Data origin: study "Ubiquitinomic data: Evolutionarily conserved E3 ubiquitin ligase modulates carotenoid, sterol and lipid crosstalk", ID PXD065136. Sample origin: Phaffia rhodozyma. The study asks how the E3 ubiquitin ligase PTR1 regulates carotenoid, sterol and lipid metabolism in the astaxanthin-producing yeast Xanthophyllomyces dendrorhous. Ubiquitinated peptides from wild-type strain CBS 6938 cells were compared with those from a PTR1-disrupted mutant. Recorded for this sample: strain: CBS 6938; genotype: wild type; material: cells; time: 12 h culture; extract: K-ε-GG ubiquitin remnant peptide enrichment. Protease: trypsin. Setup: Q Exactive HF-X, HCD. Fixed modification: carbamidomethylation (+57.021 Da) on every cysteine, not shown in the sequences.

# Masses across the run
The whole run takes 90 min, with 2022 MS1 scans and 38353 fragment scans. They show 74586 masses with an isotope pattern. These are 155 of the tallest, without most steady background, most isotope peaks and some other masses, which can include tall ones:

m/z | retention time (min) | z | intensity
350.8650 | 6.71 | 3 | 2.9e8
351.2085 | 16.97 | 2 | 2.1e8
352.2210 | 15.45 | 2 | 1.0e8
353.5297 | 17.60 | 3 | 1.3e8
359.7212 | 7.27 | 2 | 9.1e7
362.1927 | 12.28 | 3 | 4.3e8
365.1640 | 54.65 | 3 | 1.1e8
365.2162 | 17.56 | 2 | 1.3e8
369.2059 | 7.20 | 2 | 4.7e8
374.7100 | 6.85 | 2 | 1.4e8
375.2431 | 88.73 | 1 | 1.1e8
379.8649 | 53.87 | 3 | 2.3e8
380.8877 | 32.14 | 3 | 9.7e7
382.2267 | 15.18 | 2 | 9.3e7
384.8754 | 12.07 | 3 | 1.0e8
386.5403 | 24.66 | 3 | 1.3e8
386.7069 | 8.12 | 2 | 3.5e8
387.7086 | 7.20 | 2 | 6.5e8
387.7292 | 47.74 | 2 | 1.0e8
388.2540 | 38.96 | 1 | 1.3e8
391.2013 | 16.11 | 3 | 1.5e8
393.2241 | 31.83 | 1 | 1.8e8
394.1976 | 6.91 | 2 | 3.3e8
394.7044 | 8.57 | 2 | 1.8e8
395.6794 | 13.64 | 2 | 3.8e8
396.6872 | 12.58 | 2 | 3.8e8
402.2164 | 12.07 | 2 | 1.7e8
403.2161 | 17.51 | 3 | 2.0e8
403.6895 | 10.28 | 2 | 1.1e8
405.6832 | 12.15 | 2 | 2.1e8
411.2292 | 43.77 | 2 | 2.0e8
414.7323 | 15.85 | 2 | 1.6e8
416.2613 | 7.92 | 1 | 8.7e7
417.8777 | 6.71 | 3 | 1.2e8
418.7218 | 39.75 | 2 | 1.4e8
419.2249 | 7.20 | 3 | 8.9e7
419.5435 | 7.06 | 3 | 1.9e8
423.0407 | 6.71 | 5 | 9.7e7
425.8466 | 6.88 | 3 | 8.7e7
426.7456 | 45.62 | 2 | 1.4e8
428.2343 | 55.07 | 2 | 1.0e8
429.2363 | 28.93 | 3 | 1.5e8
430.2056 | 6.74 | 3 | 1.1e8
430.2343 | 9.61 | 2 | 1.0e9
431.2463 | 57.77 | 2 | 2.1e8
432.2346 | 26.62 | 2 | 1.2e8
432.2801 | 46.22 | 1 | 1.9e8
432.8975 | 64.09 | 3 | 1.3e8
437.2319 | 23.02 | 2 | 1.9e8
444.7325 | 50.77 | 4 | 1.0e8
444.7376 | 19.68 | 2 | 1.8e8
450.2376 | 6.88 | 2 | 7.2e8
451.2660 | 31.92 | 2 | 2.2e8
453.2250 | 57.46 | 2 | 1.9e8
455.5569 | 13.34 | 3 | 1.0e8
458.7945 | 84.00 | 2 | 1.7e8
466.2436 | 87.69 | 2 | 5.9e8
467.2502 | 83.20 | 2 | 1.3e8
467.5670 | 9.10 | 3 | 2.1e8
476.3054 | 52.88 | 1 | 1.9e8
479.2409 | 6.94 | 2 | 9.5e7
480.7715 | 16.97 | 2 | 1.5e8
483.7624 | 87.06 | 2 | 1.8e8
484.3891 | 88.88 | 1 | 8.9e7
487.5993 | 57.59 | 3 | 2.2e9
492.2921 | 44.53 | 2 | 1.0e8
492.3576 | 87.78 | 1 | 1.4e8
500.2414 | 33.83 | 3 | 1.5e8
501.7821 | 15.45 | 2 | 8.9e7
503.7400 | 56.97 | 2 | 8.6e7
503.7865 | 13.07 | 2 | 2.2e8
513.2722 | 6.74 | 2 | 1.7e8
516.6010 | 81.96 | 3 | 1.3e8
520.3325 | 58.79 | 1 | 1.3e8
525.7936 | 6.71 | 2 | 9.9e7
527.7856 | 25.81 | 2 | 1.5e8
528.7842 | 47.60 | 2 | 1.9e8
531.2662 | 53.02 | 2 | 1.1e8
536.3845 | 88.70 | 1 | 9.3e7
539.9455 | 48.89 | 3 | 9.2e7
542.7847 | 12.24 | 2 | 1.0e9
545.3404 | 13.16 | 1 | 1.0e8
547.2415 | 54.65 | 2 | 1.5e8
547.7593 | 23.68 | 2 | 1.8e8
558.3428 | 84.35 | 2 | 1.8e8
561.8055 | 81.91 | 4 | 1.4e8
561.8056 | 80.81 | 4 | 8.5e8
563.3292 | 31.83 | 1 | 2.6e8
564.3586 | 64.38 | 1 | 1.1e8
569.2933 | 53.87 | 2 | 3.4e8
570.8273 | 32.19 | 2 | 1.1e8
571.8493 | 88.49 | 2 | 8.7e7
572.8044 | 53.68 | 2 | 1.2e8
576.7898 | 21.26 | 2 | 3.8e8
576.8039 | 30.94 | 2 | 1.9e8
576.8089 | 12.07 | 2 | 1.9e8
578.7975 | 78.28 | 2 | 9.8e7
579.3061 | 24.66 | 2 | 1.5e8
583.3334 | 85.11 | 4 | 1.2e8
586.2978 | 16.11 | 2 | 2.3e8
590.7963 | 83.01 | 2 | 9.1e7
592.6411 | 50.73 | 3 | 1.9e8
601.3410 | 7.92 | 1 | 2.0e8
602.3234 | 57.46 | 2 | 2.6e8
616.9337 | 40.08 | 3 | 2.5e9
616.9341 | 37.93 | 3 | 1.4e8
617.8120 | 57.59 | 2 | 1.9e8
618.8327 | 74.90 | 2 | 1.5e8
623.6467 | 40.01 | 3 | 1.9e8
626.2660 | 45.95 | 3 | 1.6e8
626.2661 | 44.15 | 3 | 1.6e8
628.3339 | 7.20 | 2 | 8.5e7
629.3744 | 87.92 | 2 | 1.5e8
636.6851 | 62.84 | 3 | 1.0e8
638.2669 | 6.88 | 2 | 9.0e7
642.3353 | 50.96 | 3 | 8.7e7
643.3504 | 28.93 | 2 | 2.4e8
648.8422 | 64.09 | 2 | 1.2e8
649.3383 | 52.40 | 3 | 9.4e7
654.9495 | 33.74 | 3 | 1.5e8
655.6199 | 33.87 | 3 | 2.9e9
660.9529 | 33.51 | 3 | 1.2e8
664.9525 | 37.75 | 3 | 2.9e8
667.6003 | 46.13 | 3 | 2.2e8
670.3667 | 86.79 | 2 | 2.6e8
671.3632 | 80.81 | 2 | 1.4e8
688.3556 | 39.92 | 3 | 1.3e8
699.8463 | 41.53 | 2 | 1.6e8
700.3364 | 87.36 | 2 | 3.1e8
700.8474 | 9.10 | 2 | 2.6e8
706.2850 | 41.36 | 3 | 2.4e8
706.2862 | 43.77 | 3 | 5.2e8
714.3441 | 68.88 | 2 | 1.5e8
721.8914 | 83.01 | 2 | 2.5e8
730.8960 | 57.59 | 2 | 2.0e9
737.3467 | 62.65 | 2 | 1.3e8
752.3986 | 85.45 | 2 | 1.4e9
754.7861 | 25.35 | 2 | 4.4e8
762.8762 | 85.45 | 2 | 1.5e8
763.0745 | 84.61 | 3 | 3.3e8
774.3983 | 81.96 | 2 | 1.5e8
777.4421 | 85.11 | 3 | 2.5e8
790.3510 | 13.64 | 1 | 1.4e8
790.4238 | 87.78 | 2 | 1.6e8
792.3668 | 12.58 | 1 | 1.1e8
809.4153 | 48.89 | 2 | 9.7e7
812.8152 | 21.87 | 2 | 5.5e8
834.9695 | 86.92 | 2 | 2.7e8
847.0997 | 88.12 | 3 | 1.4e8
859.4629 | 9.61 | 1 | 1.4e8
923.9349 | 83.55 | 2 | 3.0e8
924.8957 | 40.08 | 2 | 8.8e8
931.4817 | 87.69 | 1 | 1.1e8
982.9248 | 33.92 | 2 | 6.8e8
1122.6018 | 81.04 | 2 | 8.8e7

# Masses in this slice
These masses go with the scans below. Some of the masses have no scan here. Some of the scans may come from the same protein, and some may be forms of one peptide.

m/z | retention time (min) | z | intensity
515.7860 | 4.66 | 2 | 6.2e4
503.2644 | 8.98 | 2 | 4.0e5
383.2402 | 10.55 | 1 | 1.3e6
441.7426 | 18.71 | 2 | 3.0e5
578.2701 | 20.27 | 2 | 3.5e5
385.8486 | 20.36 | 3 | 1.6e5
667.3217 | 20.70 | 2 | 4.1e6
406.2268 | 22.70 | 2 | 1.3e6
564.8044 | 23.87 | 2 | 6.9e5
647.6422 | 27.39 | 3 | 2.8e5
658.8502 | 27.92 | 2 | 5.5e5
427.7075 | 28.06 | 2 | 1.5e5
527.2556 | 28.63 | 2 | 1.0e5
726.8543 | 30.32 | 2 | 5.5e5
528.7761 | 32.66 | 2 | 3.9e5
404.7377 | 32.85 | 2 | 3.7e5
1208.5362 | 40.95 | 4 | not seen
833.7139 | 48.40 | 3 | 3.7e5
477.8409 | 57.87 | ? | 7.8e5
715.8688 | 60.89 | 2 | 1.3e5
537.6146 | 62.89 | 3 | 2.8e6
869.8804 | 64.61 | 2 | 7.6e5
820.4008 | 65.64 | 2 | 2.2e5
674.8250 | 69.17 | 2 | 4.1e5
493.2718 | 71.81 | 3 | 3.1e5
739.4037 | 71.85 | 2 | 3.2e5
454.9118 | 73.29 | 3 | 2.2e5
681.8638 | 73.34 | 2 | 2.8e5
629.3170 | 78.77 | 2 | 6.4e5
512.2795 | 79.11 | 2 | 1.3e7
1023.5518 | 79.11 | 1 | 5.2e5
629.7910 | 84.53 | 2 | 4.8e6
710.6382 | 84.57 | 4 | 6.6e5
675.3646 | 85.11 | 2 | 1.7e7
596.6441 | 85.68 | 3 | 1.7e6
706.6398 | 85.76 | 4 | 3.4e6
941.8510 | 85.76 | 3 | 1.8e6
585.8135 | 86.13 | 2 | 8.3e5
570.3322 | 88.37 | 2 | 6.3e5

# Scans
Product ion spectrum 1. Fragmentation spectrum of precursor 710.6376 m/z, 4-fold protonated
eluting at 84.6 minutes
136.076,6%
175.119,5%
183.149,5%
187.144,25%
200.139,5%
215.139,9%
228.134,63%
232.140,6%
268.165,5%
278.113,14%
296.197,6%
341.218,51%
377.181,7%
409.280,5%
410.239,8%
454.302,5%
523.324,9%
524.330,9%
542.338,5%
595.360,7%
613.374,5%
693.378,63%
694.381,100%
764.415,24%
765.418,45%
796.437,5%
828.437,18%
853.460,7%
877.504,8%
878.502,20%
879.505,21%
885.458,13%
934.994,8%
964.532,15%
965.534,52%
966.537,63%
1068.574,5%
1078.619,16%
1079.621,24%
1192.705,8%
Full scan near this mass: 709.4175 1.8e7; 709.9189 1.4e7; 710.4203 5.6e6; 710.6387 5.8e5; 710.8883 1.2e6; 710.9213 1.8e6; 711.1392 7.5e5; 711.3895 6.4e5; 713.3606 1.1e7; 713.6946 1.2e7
Ions assigned:
136.08  Y immonium
187.14  a2
215.14  b2
796.44  y15-CH4SO^2
828.44  y15^2
853.46  y16-CH4SO^2
885.46  y16^2
934.99  y17^2
1068.57  y20^2
Likeliest peptide: TIYNVLGPLVNPARPQGM[Oxidation]VIGVHSYK
Match confidence: 0.60
Source protein: Anthranilate phosphoribosyltransferase (A0A0F7SJ56, Phaffia rhodozyma), if the peptide is right

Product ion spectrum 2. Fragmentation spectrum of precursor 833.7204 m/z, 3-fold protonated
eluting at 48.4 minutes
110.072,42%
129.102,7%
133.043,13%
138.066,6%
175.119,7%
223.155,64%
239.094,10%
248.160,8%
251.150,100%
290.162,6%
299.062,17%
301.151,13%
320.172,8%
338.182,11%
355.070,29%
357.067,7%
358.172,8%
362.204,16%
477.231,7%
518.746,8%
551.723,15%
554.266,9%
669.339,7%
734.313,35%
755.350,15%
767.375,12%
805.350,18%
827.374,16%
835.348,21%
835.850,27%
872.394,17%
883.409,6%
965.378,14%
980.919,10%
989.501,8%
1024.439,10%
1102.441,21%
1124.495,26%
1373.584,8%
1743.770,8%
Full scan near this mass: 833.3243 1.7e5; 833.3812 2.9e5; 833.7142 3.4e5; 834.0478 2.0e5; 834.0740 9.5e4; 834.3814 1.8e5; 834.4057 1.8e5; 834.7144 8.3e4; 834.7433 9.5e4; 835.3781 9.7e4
Ions assigned: nothing assigned
Likeliest peptide: none found

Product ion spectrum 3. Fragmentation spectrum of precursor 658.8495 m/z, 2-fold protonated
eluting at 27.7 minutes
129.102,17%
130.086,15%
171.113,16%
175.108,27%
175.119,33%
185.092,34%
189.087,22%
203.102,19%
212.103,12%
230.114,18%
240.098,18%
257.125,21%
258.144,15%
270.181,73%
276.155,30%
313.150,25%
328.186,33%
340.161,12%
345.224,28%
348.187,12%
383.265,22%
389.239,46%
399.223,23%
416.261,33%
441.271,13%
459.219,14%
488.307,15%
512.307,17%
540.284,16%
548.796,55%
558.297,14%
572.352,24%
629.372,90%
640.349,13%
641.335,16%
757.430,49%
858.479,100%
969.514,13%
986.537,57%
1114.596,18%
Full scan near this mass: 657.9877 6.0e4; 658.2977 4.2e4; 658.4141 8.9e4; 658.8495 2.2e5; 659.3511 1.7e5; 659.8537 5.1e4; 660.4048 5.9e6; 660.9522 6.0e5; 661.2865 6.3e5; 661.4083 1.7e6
Ions assigned:
171.11  int VA
175.11  a2
175.12  y1
185.09  b2-H2O
203.10  b2
212.10  int TQ-H2O
230.11  int TQ
257.13  int QQ
313.15  b3-H2O
345.22  y3
416.26  y4
459.22  b4
548.80  y11-H2O^2
572.35  y6
629.37  y7
757.43  y8
858.48  y9
969.51  y10-NH3
986.54  y10
1114.60  y11
Likeliest peptide: TTQQTQGGVAGLR
Match confidence: 0.99
Source protein: Mitochondrial carrier (A0A0F7SEG4, Phaffia rhodozyma)

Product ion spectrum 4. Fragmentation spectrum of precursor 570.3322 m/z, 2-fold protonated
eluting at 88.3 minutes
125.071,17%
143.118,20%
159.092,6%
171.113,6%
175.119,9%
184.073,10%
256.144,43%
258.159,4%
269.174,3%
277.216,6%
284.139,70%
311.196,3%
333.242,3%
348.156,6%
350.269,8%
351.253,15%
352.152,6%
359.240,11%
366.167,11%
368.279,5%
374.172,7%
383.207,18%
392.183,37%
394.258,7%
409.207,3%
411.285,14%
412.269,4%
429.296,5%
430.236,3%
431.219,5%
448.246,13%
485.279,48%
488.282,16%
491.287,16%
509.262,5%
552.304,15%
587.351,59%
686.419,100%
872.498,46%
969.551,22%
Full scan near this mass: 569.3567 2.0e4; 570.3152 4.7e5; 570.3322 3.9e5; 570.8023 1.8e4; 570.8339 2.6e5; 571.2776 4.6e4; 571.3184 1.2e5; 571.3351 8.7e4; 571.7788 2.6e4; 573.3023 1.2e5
Ions assigned:
143.12  a2
159.09  W immonium
171.11  b2
175.12  y1
256.14  int PW-CO
284.14  int PW
359.24  y3
383.21  int PWV
485.28  y8^2
488.28  y4
587.35  y5
686.42  y6
872.50  y7
969.55  y8
Likeliest peptide: GLPWVVEALR
Match confidence: 0.99
Source protein: FOG: RRM domain (A0A0F7SUX4, Phaffia rhodozyma)

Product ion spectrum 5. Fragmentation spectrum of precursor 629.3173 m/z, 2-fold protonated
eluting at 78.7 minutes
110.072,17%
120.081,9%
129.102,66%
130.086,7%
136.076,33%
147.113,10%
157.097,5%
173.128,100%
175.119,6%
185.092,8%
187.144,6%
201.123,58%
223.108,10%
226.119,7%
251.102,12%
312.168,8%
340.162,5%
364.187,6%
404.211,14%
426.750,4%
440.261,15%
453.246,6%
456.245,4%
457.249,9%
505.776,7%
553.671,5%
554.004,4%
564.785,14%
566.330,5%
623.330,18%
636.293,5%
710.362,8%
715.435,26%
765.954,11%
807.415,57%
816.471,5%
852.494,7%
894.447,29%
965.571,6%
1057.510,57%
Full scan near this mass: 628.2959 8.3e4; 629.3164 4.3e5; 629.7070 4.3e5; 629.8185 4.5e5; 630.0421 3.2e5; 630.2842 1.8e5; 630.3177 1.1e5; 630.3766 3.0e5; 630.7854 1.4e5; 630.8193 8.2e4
Ions assigned:
120.08  F immonium
136.08  Y immonium
157.10  int SP-CO
173.13  a2
175.12  y1
185.09  int SP
201.12  b2
223.11  int YS-CO
251.10  int YS
312.17  y5^2
364.19  b3
404.21  y7^2
623.33  y5
710.36  y6
807.42  y7
894.45  y8
1057.51  y9
Likeliest peptide: TVYSPSPFGFR
Match confidence: 0.99
Source protein: SWI5-dependent HO expression protein 3 (A0A0F7SKT1, Phaffia rhodozyma)

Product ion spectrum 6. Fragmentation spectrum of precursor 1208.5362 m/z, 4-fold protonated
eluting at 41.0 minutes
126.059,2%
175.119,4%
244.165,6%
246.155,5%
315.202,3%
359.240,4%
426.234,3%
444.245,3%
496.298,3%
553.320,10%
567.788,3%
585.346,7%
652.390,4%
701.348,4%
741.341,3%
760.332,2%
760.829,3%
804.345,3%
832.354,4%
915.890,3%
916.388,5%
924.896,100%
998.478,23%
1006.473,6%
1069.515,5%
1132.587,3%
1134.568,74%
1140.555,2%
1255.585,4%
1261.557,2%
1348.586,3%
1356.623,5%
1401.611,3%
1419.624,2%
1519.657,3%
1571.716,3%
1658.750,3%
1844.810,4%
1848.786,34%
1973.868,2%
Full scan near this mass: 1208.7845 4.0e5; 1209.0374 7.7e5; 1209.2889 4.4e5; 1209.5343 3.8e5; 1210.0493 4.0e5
Ions assigned: nothing assigned
Likeliest peptide: no peptide assigned

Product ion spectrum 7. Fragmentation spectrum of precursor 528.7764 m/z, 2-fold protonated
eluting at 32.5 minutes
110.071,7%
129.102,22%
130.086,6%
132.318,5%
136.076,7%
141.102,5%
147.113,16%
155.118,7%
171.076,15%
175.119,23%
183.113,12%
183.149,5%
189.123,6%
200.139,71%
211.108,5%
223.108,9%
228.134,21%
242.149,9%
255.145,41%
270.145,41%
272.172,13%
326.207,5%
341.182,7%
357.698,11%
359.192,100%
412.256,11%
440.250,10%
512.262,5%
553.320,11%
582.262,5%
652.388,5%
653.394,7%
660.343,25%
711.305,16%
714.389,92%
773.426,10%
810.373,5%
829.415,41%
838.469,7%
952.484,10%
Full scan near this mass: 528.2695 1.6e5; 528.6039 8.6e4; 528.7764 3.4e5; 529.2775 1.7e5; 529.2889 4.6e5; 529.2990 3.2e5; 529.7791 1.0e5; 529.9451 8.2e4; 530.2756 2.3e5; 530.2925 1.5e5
Ions assigned:
175.12  y1
200.14  a2
211.11  b2-NH3
228.13  b2
357.70  y6^2
714.39  y6
829.42  y7
Likeliest peptide: NIDPNSIQR
Match confidence: 0.90
Source protein: FOG: RRM domain (A0A0F7SUX4, Phaffia rhodozyma)

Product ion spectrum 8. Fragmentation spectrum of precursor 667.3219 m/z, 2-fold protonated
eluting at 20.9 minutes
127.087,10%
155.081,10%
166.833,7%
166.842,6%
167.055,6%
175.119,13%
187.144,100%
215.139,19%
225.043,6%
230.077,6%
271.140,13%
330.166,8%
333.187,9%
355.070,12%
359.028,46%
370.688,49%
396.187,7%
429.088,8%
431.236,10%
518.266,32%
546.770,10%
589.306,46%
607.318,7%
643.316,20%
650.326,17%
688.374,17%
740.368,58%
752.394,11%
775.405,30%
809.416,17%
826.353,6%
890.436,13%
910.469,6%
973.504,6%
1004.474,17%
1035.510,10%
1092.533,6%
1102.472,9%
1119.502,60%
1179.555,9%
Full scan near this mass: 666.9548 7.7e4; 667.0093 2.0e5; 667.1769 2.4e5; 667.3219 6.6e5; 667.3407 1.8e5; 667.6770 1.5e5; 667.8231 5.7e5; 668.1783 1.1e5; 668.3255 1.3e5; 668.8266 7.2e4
Ions assigned:
175.12  y1
187.14  a2
215.14  b2
230.08  int DN
330.17  b3
333.19  y3
518.27  y5
589.31  y6
688.37  y7
775.41  y8
890.44  y9
1004.47  y10
1102.47  y11-NH3
1119.50  y11
Likeliest peptide: TIDNDSVAGQGTR
Match confidence: 0.99
Source protein: FOG: RRM domain (A0A0F7SUX4, Phaffia rhodozyma)

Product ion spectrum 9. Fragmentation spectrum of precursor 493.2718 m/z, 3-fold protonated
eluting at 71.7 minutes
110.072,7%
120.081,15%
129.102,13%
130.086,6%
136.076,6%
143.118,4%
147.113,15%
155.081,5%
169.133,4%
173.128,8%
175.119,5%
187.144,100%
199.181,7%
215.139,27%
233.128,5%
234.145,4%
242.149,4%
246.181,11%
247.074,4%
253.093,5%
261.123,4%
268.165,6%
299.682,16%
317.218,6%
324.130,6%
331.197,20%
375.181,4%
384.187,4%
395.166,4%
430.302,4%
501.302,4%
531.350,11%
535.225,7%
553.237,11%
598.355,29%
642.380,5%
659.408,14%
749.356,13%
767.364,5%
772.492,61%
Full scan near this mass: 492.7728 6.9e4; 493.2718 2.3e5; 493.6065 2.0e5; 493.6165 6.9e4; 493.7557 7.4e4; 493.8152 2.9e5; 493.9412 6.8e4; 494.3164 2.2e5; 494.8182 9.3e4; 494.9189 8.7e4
Ions assigned:
110.07  H immonium
129.10  y1-H2O
130.09  y1-NH3
147.11  y1
234.15  y2
242.15  y5-H2O^2
253.09  b2
268.17  int LPG
299.68  y6^2
324.13  b3
331.20  y3
375.18  b8-H2O^2
384.19  b8^2
395.17  b4
501.30  y5
535.23  b6-H2O
553.24  b6
598.36  y6
749.36  b8-H2O
767.36  b8
Likeliest peptide: DHAAGTITLPGLPSK
Match confidence: 0.99
Source protein: Branched-chain-amino-acid aminotransferase (A0A0F7SL73, Phaffia rhodozyma)
Looks chimeric with: TILQTLAVK, 2+, precursor 493.82. Ions: b2 215.14, y2 246.18, y3 317.22, y4 430.30, y5 531.35, y6 659.41, y7 772.49

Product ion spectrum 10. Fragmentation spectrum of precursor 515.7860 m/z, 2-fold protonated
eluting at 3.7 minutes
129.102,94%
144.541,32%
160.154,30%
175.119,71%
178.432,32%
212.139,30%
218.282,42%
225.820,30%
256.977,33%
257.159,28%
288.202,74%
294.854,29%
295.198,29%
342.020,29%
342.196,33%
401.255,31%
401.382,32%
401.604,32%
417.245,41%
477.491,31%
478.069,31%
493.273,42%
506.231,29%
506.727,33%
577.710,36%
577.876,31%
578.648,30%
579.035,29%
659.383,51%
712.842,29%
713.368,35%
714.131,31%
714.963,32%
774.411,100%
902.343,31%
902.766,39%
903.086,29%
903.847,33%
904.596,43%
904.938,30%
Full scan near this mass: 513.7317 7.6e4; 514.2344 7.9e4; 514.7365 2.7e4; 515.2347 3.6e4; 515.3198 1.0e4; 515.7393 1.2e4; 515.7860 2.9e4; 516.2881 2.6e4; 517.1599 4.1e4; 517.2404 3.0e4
Ions assigned: nothing assigned
Likeliest peptide: no peptide assigned

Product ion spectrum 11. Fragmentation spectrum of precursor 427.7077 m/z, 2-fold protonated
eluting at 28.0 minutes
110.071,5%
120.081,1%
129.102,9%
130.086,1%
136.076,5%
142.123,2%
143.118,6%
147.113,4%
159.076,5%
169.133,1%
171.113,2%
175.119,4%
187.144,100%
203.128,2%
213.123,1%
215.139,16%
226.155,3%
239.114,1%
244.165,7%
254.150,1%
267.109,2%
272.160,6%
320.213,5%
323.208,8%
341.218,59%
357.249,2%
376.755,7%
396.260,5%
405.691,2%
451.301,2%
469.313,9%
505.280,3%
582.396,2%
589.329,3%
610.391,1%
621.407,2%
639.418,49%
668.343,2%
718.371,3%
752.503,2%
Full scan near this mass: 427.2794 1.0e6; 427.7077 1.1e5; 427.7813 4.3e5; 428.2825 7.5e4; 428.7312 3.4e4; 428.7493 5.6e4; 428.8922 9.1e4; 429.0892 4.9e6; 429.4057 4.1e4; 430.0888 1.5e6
Ions assigned:
129.10  y1-H2O
130.09  y1-NH3
136.08  Y immonium
147.11  y1
159.08  a2
505.28  y4
668.34  y5
Likeliest peptide: DAYVQMK
Match confidence: 0.90
Source protein: FOG: RRM domain (A0A0F7SUX4, Phaffia rhodozyma)
Looks chimeric with: TLGIKPPK, 2+, precursor 427.28. Ions: b2 215.14, y2 244.17, b3 272.16, y3 341.22, y4 469.31, y5 582.40, b6 610.39, y6 639.42, y7 752.50

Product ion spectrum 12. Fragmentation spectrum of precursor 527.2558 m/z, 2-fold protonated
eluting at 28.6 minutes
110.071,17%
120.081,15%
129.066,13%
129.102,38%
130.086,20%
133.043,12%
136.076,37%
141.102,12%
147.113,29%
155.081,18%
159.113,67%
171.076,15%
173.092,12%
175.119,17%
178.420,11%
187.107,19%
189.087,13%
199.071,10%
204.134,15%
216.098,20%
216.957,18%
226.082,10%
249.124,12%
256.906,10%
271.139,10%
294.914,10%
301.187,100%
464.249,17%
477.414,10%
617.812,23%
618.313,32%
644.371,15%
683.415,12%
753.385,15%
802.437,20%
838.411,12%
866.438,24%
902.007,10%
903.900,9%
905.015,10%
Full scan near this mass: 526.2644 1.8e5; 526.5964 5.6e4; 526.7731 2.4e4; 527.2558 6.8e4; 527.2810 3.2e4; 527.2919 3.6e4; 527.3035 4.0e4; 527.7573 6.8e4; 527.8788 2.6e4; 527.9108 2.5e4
Ions assigned:
129.10  y1-H2O
130.09  y1-NH3
133.04  C(cam) immonium
136.08  Y immonium
147.11  y1
187.11  y2-NH3
199.07  b2-NH3
204.13  y2
216.10  b2
301.19  y3
464.25  y4
838.41  y7
Likeliest peptide: TNCTLYPGK
Match confidence: 0.99
Source protein: Uncharacterized protein (A0A0F7SKE9, Phaffia rhodozyma)

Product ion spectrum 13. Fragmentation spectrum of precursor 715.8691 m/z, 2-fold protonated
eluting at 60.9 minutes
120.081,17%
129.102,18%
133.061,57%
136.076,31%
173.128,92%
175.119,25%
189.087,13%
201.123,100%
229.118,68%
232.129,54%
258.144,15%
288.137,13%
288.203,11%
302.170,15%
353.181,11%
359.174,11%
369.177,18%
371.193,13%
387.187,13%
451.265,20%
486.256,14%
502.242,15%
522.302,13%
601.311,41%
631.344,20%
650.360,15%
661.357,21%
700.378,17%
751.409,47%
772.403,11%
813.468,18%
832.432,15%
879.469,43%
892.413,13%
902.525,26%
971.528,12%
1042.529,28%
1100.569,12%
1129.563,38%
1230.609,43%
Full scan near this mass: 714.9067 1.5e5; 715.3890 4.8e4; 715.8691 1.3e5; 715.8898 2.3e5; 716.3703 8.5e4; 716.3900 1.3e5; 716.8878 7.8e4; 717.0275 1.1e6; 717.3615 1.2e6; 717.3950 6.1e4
Ions assigned:
136.08  Y immonium
173.13  a2
175.12  y1
189.09  int TS
201.12  b2
288.20  y2
302.17  b3
371.19  b4-H2O
451.27  y3
522.30  y4
650.36  y5
751.41  y6
879.47  y7
1042.53  y8
1129.56  y9
1230.61  y10
Likeliest peptide: SITSYQTQAYLR
Match confidence: 0.99
Source protein: Mitochondrial carrier (A0A0F7SEG4, Phaffia rhodozyma)

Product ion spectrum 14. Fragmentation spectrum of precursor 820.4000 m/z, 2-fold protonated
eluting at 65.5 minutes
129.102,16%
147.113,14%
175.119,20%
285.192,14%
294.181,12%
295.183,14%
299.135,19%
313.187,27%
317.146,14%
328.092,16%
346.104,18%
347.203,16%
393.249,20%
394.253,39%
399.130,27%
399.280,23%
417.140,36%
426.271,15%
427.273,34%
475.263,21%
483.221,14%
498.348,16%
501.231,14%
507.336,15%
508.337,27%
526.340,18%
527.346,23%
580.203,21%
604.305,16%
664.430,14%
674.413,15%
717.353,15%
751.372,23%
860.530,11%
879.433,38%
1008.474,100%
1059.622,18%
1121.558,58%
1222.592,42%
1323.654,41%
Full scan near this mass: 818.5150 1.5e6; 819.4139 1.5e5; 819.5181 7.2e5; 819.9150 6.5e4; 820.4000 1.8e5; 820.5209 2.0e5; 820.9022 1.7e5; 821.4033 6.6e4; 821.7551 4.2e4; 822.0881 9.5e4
Ions assigned:
175.12  y1
299.14  b3-H2O
317.15  b3
347.20  y3
475.26  y4
501.23  b5-H2O
604.31  y5
717.35  y12-H2O^2
751.37  y6
879.43  y7
1008.47  y8
1121.56  y9
1323.65  y11
Likeliest peptide: TSQTTIEQFEQTAR
Match confidence: 0.99
Source protein: Cytoskeleton-associated protein and related proteins (A0A0F7SIV1, Phaffia rhodozyma)

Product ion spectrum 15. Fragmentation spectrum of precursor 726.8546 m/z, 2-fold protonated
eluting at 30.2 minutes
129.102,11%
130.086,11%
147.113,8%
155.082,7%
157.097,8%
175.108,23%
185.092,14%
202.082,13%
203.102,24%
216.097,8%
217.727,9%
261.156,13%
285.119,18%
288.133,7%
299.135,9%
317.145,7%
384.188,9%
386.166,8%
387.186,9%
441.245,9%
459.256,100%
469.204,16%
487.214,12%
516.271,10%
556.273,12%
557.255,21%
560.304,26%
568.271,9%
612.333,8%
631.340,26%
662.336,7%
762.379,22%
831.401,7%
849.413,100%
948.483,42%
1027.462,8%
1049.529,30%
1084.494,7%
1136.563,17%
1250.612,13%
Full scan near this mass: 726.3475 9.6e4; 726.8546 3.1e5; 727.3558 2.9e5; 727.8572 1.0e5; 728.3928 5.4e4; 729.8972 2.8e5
Ions assigned:
129.10  y1-H2O
130.09  y1-NH3
147.11  y1
175.11  a2
185.09  b2-H2O
202.08  int NS
203.10  b2
216.10  int TN
261.16  y3
299.14  b3-H2O
317.15  b3
386.17  b4-H2O
441.25  y5-H2O
459.26  y5
487.21  b5-H2O
560.30  y6
631.34  y7
762.38  y8
831.40  y9-H2O
849.41  y9
948.48  y10
1049.53  y11
1136.56  y12
1250.61  y13
Likeliest peptide: TTNSTVSMATPTGGK
Match confidence: 0.99
Source protein: Cytoskeleton-associated protein and related proteins (A0A0F7SIV1, Phaffia rhodozyma)

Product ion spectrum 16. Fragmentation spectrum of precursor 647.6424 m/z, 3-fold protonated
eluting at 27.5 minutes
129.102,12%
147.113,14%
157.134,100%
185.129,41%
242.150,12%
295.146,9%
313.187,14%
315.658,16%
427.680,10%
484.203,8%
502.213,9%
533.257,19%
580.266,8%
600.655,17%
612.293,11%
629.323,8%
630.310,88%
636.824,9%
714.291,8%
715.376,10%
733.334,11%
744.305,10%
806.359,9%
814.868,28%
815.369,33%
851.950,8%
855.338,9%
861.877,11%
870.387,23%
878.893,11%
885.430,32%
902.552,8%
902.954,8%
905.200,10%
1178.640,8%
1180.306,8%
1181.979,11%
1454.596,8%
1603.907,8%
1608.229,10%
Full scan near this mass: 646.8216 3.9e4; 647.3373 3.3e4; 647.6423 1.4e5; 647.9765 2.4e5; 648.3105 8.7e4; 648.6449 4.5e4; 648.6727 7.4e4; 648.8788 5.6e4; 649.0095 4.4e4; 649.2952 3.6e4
Ions assigned:
129.10  y1-H2O
147.11  y1
157.13  a2
185.13  b2
242.15  int LQ
313.19  b3
315.66  y6^2
484.20  int PPSSD
533.26  y5
630.31  y6
733.33  y14^2
806.36  y15-NH3^2
814.87  y15^2
815.37  b7-NH3
870.39  y16-NH3^2
878.89  y16^2
885.43  y9
Likeliest peptide: ALQYNQNHSPGTPPSSDK
Match confidence: 0.90
Source protein: Branched-chain-amino-acid aminotransferase (A0A0F7SL73, Phaffia rhodozyma)

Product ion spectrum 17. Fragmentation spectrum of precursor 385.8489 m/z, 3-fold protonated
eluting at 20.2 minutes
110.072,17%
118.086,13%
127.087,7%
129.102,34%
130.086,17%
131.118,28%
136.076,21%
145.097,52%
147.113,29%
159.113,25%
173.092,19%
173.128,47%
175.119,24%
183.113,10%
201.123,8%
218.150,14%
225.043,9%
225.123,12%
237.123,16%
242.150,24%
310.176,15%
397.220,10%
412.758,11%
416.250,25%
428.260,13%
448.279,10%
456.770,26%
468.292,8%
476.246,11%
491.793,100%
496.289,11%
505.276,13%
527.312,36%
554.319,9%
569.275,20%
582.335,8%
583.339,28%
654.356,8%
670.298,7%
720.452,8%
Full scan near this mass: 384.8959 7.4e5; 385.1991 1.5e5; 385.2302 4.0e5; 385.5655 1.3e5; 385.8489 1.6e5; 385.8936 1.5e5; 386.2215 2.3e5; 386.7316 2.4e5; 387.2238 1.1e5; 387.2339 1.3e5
Ions assigned:
110.07  H immonium
129.10  y1-H2O
130.09  y1-NH3
136.08  Y immonium
147.11  y1
237.12  a2
310.18  y2
Likeliest peptide: TYETHDVYK
Match confidence: 0.90
Source protein: Uncharacterized protein (A0A0F7SK18, Phaffia rhodozyma)

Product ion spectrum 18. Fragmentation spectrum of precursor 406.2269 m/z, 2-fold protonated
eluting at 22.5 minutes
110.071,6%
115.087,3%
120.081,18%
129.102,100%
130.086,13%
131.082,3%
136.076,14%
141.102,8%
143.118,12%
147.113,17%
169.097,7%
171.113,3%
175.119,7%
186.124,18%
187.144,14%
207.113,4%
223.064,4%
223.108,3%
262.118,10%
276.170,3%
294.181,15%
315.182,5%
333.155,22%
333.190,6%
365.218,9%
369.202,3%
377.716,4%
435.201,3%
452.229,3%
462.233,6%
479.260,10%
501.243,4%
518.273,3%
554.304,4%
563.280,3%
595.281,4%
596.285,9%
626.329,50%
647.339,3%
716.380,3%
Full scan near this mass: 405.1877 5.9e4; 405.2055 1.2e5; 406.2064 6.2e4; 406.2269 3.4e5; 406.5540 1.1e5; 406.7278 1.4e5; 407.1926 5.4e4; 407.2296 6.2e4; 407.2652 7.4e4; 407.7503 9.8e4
Ions assigned:
120.08  F immonium
129.10  y1-H2O
130.09  y1-NH3
147.11  y1
169.10  b2-NH3
186.12  b2
262.12  int FN
276.17  y2-H2O
294.18  y2
315.18  b3-H2O
333.16  int FNA
333.19  b3
365.22  y3
369.20  y6-NH3^2
377.72  y6^2
462.23  y4-NH3
479.26  y4
501.24  b5-NH3
518.27  b5
626.33  y5
Likeliest peptide: GKFNAFK
Match confidence: 0.99
Source protein: FOG: RRM domain (A0A0F7SUX4, Phaffia rhodozyma)

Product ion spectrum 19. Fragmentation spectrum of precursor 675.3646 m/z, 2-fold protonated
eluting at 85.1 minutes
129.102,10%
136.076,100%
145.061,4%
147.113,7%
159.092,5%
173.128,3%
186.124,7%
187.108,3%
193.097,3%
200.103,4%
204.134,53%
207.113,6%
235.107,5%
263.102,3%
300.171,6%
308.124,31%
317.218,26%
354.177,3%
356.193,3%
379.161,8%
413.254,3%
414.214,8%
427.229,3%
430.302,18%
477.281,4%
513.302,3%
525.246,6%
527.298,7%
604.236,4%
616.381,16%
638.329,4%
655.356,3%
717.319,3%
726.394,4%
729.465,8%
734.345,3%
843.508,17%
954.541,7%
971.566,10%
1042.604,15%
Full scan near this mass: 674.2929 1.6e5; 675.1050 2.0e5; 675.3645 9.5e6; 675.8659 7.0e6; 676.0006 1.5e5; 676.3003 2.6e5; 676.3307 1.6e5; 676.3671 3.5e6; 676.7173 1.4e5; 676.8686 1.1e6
Ions assigned:
129.10  y1-H2O
136.08  Y immonium
145.06  b2
147.11  y1
159.09  W immonium
186.12  y2-H2O
187.11  y2-NH3
200.10  int AQ
204.13  y2
207.11  int YA-CO
235.11  int YA
300.17  int LW
308.12  b3
317.22  y3
356.19  int QNL
379.16  b4
413.25  int LWL
414.21  int NLW
427.23  int AQNL
430.30  y4
527.30  int NLWL
604.24  b6-NH3
616.38  y5
717.32  b7-NH3
729.47  y6
734.35  b7
843.51  y7
954.54  y8-NH3
971.57  y8
1042.60  y9
Likeliest peptide: SGYAQNLWLIGK
Match confidence: 0.99
Source protein: Branched-chain-amino-acid aminotransferase (A0A0F7SL73, Phaffia rhodozyma)

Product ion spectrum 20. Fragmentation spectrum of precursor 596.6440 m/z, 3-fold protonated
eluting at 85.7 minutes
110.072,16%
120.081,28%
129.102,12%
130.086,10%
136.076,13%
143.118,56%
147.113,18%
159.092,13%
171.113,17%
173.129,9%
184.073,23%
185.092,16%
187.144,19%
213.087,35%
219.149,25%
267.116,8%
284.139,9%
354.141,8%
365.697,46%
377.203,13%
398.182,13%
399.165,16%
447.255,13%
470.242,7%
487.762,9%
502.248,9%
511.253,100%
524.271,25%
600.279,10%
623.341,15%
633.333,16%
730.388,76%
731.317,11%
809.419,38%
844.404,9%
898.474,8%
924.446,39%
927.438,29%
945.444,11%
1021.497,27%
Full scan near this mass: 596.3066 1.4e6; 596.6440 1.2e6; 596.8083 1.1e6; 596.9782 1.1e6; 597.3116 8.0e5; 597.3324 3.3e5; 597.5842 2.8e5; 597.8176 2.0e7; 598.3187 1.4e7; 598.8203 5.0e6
Ions assigned:
110.07  H immonium
120.08  F immonium
129.10  y1-H2O
130.09  y1-NH3
147.11  y1
159.09  W immonium
219.15  a2
354.14  int TDH
365.70  y6^2
398.18  int PWN
447.26  y4
600.28  b5
633.33  y5
730.39  y6
731.32  b6
844.40  b7
927.44  b8-H2O
945.44  b8
Likeliest peptide: VFTDHMLTIPWNSVK
Match confidence: 0.99
Source protein: Branched-chain-amino-acid aminotransferase (A0A0F7SL73, Phaffia rhodozyma)

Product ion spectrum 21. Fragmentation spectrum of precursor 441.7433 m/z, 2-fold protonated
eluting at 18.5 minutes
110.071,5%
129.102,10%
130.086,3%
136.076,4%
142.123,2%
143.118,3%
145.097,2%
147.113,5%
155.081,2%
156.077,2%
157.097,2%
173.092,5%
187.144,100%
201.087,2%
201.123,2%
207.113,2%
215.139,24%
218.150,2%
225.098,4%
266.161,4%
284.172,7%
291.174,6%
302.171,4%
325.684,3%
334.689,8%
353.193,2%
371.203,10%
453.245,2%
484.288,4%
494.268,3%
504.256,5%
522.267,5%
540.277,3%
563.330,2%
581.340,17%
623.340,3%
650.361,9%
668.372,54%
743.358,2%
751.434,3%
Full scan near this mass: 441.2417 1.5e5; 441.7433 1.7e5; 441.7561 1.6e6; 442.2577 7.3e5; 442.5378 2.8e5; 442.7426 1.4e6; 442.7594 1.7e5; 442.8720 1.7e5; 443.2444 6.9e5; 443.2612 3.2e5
Ions assigned:
129.10  y1-H2O
130.09  y1-NH3
136.08  Y immonium
147.11  y1
201.12  y2-NH3
218.15  y2
623.34  y5
751.43  y6
Likeliest peptide: MKEYLAK
Match confidence: 0.90
Source protein: FOG: RRM domain (A0A0F7SUX4, Phaffia rhodozyma)
Looks chimeric with: TISPLSHK, 2+, precursor 441.76. Ions: b2 215.14, y2 284.17, b3 302.17, y3 371.20, y4 484.29, y5 581.34, y6 668.37

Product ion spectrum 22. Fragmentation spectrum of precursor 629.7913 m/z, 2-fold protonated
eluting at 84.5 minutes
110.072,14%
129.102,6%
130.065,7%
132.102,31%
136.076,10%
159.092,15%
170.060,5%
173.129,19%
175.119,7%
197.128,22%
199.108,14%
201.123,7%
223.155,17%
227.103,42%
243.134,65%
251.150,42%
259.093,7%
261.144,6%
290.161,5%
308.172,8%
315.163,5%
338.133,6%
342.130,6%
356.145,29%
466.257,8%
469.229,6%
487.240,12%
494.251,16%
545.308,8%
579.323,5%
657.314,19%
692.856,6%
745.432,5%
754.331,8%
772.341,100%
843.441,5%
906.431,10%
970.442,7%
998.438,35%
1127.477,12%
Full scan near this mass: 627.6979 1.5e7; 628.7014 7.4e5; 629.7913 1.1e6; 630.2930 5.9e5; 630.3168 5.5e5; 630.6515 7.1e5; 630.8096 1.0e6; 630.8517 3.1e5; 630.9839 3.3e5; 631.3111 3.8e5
Ions assigned:
110.07  H immonium
132.10  y1
136.08  Y immonium
159.09  W immonium
199.11  int PE-CO
223.16  a2
227.10  int PE
243.13  y2-H2O
251.15  b2
259.09  int EE
261.14  y2
290.16  b3-H2O
308.17  b3
338.13  int PEE-H2O
342.13  int DPE
356.15  int PEE
466.26  a4
469.23  y4-H2O
487.24  y4
494.25  b4
657.31  b5
754.33  b6-H2O
772.34  b6
970.44  a8
998.44  b8
1127.48  b9
Likeliest peptide: HLGWYDPEEL
Match confidence: 0.99
Source protein: Uncharacterized protein (A0A0F7SPS5, Phaffia rhodozyma)

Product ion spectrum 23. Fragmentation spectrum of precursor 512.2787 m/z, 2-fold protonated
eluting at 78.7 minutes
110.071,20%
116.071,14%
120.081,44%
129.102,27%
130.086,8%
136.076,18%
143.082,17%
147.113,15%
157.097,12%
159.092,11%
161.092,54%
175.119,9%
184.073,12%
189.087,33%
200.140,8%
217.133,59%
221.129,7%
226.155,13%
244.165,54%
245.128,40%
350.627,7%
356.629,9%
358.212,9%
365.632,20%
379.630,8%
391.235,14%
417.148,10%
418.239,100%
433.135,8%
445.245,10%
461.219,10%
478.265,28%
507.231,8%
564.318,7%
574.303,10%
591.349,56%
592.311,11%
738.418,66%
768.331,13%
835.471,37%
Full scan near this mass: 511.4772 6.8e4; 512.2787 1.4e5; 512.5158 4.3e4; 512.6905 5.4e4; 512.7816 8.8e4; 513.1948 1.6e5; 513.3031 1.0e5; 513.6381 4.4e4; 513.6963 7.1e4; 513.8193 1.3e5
Ions assigned:
120.08  F immonium
129.10  y1-H2O
130.09  y1-NH3
147.11  y1
161.09  a2
189.09  b2
217.13  int PF-CO
226.16  y2-H2O
244.17  y2
245.13  int PF
358.21  int PFI
391.24  y3
418.24  y7^2
445.25  int SPFI
478.27  y4
591.35  y5
592.31  int PFISF
738.42  y6
835.47  y7
Likeliest peptide: TSPFISFPK
Match confidence: 0.99
Source protein: FOG: RRM domain (A0A0F7SUX4, Phaffia rhodozyma)

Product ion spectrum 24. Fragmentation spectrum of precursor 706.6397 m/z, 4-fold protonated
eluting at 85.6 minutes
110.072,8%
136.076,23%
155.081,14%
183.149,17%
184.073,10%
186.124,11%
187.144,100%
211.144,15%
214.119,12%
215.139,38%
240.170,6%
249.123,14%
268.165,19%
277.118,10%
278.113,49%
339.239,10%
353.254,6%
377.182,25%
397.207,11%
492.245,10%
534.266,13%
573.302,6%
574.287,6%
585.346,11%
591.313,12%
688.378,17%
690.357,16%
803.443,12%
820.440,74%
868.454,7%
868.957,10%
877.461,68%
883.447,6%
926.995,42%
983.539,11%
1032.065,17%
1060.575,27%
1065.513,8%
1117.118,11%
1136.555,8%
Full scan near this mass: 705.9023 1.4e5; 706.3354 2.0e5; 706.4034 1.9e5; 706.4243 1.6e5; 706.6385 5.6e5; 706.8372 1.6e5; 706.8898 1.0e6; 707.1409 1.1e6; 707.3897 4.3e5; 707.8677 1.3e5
Ions assigned:
110.07  H immonium
136.08  Y immonium
155.08  int GP
183.15  int PL-CO
186.12  int NV-CO
187.14  a2
211.14  int PL
214.12  int NV
215.14  b2
268.17  int LGP
278.11  int YN
377.18  int YNV
397.21  y3
492.25  b4
534.27  y4
573.30  b5-H2O
574.29  b5-NH3
591.31  b5
688.38  y19^3
690.36  y6
803.44  y7
820.44  y15^2
868.45  y16-H2O^2
868.96  y16-H2O^2 iso1
877.46  y16^2
927.00  y17^2
983.54  y18^2
1032.07  y19^2
1060.58  y20^2
1117.12  y21^2
Likeliest peptide: TIYNVLGPLVNPARPQGMVIGVHSYK
Match confidence: 0.99
Source protein: Anthranilate phosphoribosyltransferase (A0A0F7SJ56, Phaffia rhodozyma)

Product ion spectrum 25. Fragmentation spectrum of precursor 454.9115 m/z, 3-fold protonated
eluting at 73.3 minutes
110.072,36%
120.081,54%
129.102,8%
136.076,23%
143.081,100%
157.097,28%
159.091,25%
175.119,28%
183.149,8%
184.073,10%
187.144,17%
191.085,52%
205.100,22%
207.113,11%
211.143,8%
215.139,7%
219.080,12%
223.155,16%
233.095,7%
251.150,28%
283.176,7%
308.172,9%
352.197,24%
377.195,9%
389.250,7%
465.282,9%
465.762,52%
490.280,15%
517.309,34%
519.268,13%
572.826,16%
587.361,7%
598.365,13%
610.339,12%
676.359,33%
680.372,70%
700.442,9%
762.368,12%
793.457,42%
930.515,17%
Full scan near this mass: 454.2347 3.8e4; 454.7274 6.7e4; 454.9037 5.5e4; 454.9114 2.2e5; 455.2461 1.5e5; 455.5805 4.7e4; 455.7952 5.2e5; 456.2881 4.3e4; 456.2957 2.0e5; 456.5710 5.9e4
Ions assigned:
110.07  H immonium
136.08  Y immonium
175.12  y1
187.14  int TI-CO
191.09  a2
205.10  int MT-CO
215.14  int TI
219.08  b2
223.16  int IH-CO
233.10  int MT
251.15  int IH
352.20  int TIH
389.25  y3
465.28  int TIHL
465.76  y8^2
517.31  y5
572.83  y10^2
680.37  y6
793.46  y7
930.52  y8
Likeliest peptide: SMTIHLYGALTR
Match confidence: 0.99
Source protein: DNA replication licensing factor MCM7 (MCM7, A0A0F7SJ41, Phaffia rhodozyma)

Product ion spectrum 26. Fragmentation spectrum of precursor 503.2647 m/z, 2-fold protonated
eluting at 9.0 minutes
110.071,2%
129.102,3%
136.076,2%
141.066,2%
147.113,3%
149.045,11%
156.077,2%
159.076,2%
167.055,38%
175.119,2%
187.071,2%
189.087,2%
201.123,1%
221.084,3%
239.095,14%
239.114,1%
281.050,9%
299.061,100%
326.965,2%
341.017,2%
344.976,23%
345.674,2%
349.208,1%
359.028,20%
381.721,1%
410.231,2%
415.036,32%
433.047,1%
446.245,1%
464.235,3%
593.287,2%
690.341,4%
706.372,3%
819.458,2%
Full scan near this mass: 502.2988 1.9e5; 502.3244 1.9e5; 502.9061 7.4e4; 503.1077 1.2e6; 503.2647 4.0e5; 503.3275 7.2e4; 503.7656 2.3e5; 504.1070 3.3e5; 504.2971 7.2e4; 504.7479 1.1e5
Ions assigned:
129.10  y1-H2O
147.11  y1
159.08  a2
187.07  b2
349.21  y3
410.23  y6^2
464.24  y4
706.37  y5
819.46  y6
Likeliest peptide: ADLK[GG]DTTK
Match confidence: 0.90
Source protein: Pre-mRNA-splicing factor SLU7 (A0A0F7SKX3, Phaffia rhodozyma)

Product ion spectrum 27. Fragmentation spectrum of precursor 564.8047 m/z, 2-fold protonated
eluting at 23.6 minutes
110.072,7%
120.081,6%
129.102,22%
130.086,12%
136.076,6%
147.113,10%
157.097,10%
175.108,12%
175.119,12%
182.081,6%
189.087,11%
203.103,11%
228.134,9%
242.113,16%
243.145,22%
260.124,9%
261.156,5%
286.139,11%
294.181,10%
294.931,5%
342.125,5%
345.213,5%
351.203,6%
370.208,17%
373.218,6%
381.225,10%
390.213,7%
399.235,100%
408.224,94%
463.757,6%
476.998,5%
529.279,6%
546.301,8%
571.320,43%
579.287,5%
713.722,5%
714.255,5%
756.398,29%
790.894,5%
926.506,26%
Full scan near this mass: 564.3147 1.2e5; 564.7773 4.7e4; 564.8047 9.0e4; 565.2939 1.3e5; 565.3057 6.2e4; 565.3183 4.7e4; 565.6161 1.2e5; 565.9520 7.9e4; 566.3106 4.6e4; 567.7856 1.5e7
Ions assigned:
175.11  a2
175.12  y1
203.10  b2
228.13  int GLG
242.11  b3-H2O
260.12  b3
373.22  y3
463.76  y9^2
571.32  y5
926.51  y9
Likeliest peptide: TTGLGQPTPTR
Match confidence: 0.99
Source protein: Cytoskeleton-associated protein and related proteins (A0A0F7SIV1, Phaffia rhodozyma)

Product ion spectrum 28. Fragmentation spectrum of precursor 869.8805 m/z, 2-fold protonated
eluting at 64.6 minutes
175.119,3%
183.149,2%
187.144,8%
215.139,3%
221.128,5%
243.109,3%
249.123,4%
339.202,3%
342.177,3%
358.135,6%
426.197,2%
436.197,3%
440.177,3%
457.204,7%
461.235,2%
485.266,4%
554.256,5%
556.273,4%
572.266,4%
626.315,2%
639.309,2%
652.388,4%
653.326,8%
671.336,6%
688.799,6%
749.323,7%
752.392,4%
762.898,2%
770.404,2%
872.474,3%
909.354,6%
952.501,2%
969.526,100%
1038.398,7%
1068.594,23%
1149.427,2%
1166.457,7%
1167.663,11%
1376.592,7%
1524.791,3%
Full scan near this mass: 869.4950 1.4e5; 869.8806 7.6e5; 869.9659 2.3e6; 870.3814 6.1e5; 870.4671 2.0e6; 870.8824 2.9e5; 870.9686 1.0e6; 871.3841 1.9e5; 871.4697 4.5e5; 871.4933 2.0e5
Ions assigned:
175.12  y1
221.13  a2
249.12  b2
339.20  int PLQ
436.20  y3
556.27  b5-NH3
688.80  y11^2
749.32  y6
909.35  y7
1038.40  y8
1149.43  y9-NH3
1166.46  y9
1376.59  y11
Likeliest peptide: TFNPLQECPTDTCR
Match confidence: 0.99
Source protein: DNA replication licensing factor MCM7 (MCM7, A0A0F7SJ41, Phaffia rhodozyma)

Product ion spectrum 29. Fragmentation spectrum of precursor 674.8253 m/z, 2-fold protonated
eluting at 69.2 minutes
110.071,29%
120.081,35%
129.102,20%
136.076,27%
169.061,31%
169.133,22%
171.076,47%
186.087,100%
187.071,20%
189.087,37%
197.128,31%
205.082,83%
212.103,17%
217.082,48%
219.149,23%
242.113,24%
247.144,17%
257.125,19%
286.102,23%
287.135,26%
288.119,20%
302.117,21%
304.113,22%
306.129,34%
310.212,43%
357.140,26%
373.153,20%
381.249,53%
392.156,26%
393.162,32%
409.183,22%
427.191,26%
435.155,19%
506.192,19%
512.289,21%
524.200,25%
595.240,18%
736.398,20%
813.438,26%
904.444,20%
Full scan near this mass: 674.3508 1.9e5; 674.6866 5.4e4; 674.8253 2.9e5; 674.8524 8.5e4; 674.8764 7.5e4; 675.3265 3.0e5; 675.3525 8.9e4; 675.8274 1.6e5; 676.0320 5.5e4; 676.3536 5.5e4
Ions assigned:
169.06  b2-NH3
169.13  int PV-CO
171.08  int TS-H2O
186.09  b2
187.07  y2-H2O
189.09  int TS
197.13  int PV
205.08  y2
217.08  int TD
286.10  int STD-H2O
287.14  b3
288.12  y3-H2O
304.11  int STD
306.13  y3
310.21  int PVL
357.14  b4-NH3
381.25  int APVL
393.16  y4
427.19  b5-H2O
435.16  int MSTD
506.19  y5-H2O
512.29  int PVLAM
524.20  y5
595.24  y6
736.40  b8-H2O
904.44  y9
Likeliest peptide: GQTSAPVLAMSTDA
Match confidence: 0.99
Source protein: FOG: RRM domain (A0A0F7SUX4, Phaffia rhodozyma)

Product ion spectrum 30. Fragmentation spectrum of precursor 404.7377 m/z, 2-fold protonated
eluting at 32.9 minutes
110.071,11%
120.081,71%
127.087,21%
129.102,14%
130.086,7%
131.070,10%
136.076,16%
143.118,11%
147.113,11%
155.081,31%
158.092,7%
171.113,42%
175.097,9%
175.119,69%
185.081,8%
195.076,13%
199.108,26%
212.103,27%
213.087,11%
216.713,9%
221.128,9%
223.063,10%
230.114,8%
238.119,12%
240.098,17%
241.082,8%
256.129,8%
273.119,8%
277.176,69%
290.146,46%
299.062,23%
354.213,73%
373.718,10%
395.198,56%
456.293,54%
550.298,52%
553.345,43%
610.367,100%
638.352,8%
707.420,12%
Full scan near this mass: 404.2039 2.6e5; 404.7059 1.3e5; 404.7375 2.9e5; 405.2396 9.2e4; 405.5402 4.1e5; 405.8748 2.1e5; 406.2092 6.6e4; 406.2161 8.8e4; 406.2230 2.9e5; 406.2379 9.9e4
Ions assigned:
127.09  int PG-CO
155.08  int PG
158.09  y1-NH3
171.11  a2
175.12  y1
199.11  b2
238.12  b3-H2O
256.13  b3
277.18  y5^2
354.21  y7^2
456.29  y4
553.35  y5
610.37  y6
707.42  y7
Likeliest peptide: TPGPPALR
Match confidence: 0.99
Source protein: Cytoskeleton-associated protein and related proteins (A0A0F7SIV1, Phaffia rhodozyma)

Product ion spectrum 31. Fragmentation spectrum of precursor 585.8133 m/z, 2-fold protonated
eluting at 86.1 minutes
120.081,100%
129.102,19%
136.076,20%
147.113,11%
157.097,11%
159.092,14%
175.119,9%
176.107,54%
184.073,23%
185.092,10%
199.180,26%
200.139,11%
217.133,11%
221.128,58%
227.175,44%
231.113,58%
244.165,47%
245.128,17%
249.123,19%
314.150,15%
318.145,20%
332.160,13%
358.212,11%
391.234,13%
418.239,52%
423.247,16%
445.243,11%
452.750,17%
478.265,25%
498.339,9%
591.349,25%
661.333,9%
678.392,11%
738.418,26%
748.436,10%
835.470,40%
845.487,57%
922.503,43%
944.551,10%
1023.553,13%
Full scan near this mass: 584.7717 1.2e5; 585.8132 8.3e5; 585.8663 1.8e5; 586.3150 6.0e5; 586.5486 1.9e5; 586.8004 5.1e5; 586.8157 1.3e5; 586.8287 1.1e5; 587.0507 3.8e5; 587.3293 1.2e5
Against scan 23, this peptide measures about 147.07 Da heavier. Shared peaks include that scan's y1, y2, y3, y4, y5, y6, y7 and y7^2.
Ions assigned:
120.08  F immonium
129.10  y1-H2O
147.11  y1
157.10  int SP-CO
185.09  int SP
217.13  int PF-CO
221.13  a2
231.11  b2-H2O
244.17  y2
245.13  int PF
249.12  b2
314.15  int SPF-H2O
318.15  b3-H2O
332.16  int SPF
358.21  int PFI
391.23  y3
418.24  y7^2
445.24  int SPFI
452.75  y8-H2O^2
478.27  y4
591.35  y5
738.42  y6
835.47  y7
922.50  y8
1023.55  y9
Likeliest peptide: FTSPFISFPK
Match confidence: 0.99
Source protein: FOG: RRM domain (A0A0F7SUX4, Phaffia rhodozyma)

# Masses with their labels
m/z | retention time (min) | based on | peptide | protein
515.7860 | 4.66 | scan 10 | unlabelled | -
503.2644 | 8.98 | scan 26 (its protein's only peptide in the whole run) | ADLK[GG]DTTK | Pre-mRNA-splicing factor SLU7 (A0A0F7SKX3) (rests on one peptide)
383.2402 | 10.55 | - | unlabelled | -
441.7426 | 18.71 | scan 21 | MKEYLAK | FOG: RRM domain (A0A0F7SUX4)
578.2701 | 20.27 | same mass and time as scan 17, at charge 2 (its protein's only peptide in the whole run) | TYETHDVYK | Uncharacterized protein (A0A0F7SK18) (rests on one peptide)
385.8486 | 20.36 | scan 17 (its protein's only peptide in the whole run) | TYETHDVYK | Uncharacterized protein (A0A0F7SK18) (rests on one peptide)
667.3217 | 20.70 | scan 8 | TIDNDSVAGQGTR | FOG: RRM domain (A0A0F7SUX4)
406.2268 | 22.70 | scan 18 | GKFNAFK | FOG: RRM domain (A0A0F7SUX4)
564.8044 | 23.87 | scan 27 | TTGLGQPTPTR | Cytoskeleton-associated protein and related proteins (A0A0F7SIV1)
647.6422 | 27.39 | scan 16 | ALQYNQNHSPGTPPSSDK | Branched-chain-amino-acid aminotransferase (A0A0F7SL73)
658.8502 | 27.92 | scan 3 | TTQQTQGGVAGLR | Mitochondrial carrier (A0A0F7SEG4)
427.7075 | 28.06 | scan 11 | DAYVQMK | FOG: RRM domain (A0A0F7SUX4)
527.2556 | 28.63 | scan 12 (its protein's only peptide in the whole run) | TNCTLYPGK | Uncharacterized protein (A0A0F7SKE9) (rests on one peptide)
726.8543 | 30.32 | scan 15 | TTNSTVSMATPTGGK | Cytoskeleton-associated protein and related proteins (A0A0F7SIV1)
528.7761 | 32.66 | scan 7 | NIDPNSIQR | FOG: RRM domain (A0A0F7SUX4)
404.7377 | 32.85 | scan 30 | TPGPPALR | Cytoskeleton-associated protein and related proteins (A0A0F7SIV1)
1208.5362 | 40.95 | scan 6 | unlabelled | -
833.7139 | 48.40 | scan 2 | unlabelled | -
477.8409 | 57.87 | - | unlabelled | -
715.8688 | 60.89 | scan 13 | SITSYQTQAYLR | Mitochondrial carrier (A0A0F7SEG4)
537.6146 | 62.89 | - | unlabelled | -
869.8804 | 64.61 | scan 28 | TFNPLQECPTDTCR | MCM7
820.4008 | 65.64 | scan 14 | TSQTTIEQFEQTAR | Cytoskeleton-associated protein and related proteins (A0A0F7SIV1)
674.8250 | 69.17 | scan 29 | GQTSAPVLAMSTDA | FOG: RRM domain (A0A0F7SUX4)
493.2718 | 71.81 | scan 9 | DHAAGTITLPGLPSK | Branched-chain-amino-acid aminotransferase (A0A0F7SL73)
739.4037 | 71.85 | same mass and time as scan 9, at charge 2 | DHAAGTITLPGLPSK | Branched-chain-amino-acid aminotransferase (A0A0F7SL73)
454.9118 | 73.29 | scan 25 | SMTIHLYGALTR | MCM7
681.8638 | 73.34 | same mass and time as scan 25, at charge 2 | SMTIHLYGALTR | MCM7
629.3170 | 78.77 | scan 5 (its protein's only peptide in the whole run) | TVYSPSPFGFR | SWI5-dependent HO expression protein 3 (A0A0F7SKT1) (rests on one peptide)
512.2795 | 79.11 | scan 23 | TSPFISFPK | FOG: RRM domain (A0A0F7SUX4)
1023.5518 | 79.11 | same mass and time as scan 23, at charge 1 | TSPFISFPK | FOG: RRM domain (A0A0F7SUX4)
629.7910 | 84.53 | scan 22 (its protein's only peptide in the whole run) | HLGWYDPEEL | Uncharacterized protein (A0A0F7SPS5) (rests on one peptide)
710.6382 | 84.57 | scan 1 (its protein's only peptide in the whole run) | TIYNVLGPLVNPARPQGM[Oxidation]VIGVHSYK (uncertain) | Anthranilate phosphoribosyltransferase (A0A0F7SJ56), if the peptide is right (rests on one peptide)
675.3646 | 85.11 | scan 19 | SGYAQNLWLIGK | Branched-chain-amino-acid aminotransferase (A0A0F7SL73)
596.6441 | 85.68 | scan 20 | VFTDHMLTIPWNSVK | Branched-chain-amino-acid aminotransferase (A0A0F7SL73)
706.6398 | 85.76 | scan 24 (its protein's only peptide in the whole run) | TIYNVLGPLVNPARPQGMVIGVHSYK | Anthranilate phosphoribosyltransferase (A0A0F7SJ56) (rests on one peptide)
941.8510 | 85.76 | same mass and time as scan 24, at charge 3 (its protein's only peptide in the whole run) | TIYNVLGPLVNPARPQGMVIGVHSYK | Anthranilate phosphoribosyltransferase (A0A0F7SJ56) (rests on one peptide)
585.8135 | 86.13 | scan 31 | FTSPFISFPK | FOG: RRM domain (A0A0F7SUX4)
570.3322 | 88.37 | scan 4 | GLPWVVEALR | FOG: RRM domain (A0A0F7SUX4)

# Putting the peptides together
- Scans 3 and 13: 2 peptides of Mitochondrial carrier (A0A0F7SEG4, Phaffia rhodozyma). These scans cover residues 388-399 and 551-563 of its 705 residues.
- Scans 4, 7, 8, 11, 18, 21, 23, 29 and 31: 9 peptides of FOG: RRM domain (A0A0F7SUX4, Phaffia rhodozyma). These scans cover residues 86-102, 210-216, 221-229, 240-246, 334-343 and 470-496 of its 496 residues.
- Scans 9, 16, 19 and 20: 4 peptides of Branched-chain-amino-acid aminotransferase (A0A0F7SL73, Phaffia rhodozyma). These scans cover residues 60-77, 83-97, 270-281 and 330-344 of its 432 residues.
- Scans 14, 15, 27 and 30: 4 peptides of Cytoskeleton-associated protein and related proteins (A0A0F7SIV1, Phaffia rhodozyma). These scans cover residues 134-141, 393-403, 549-563 and 672-685 of its 1250 residues.
- Scans 25 and 28: 2 peptides of DNA replication licensing factor MCM7 (MCM7, A0A0F7SJ41, Phaffia rhodozyma). These scans cover residues 249-262 and 302-313 of its 811 residues.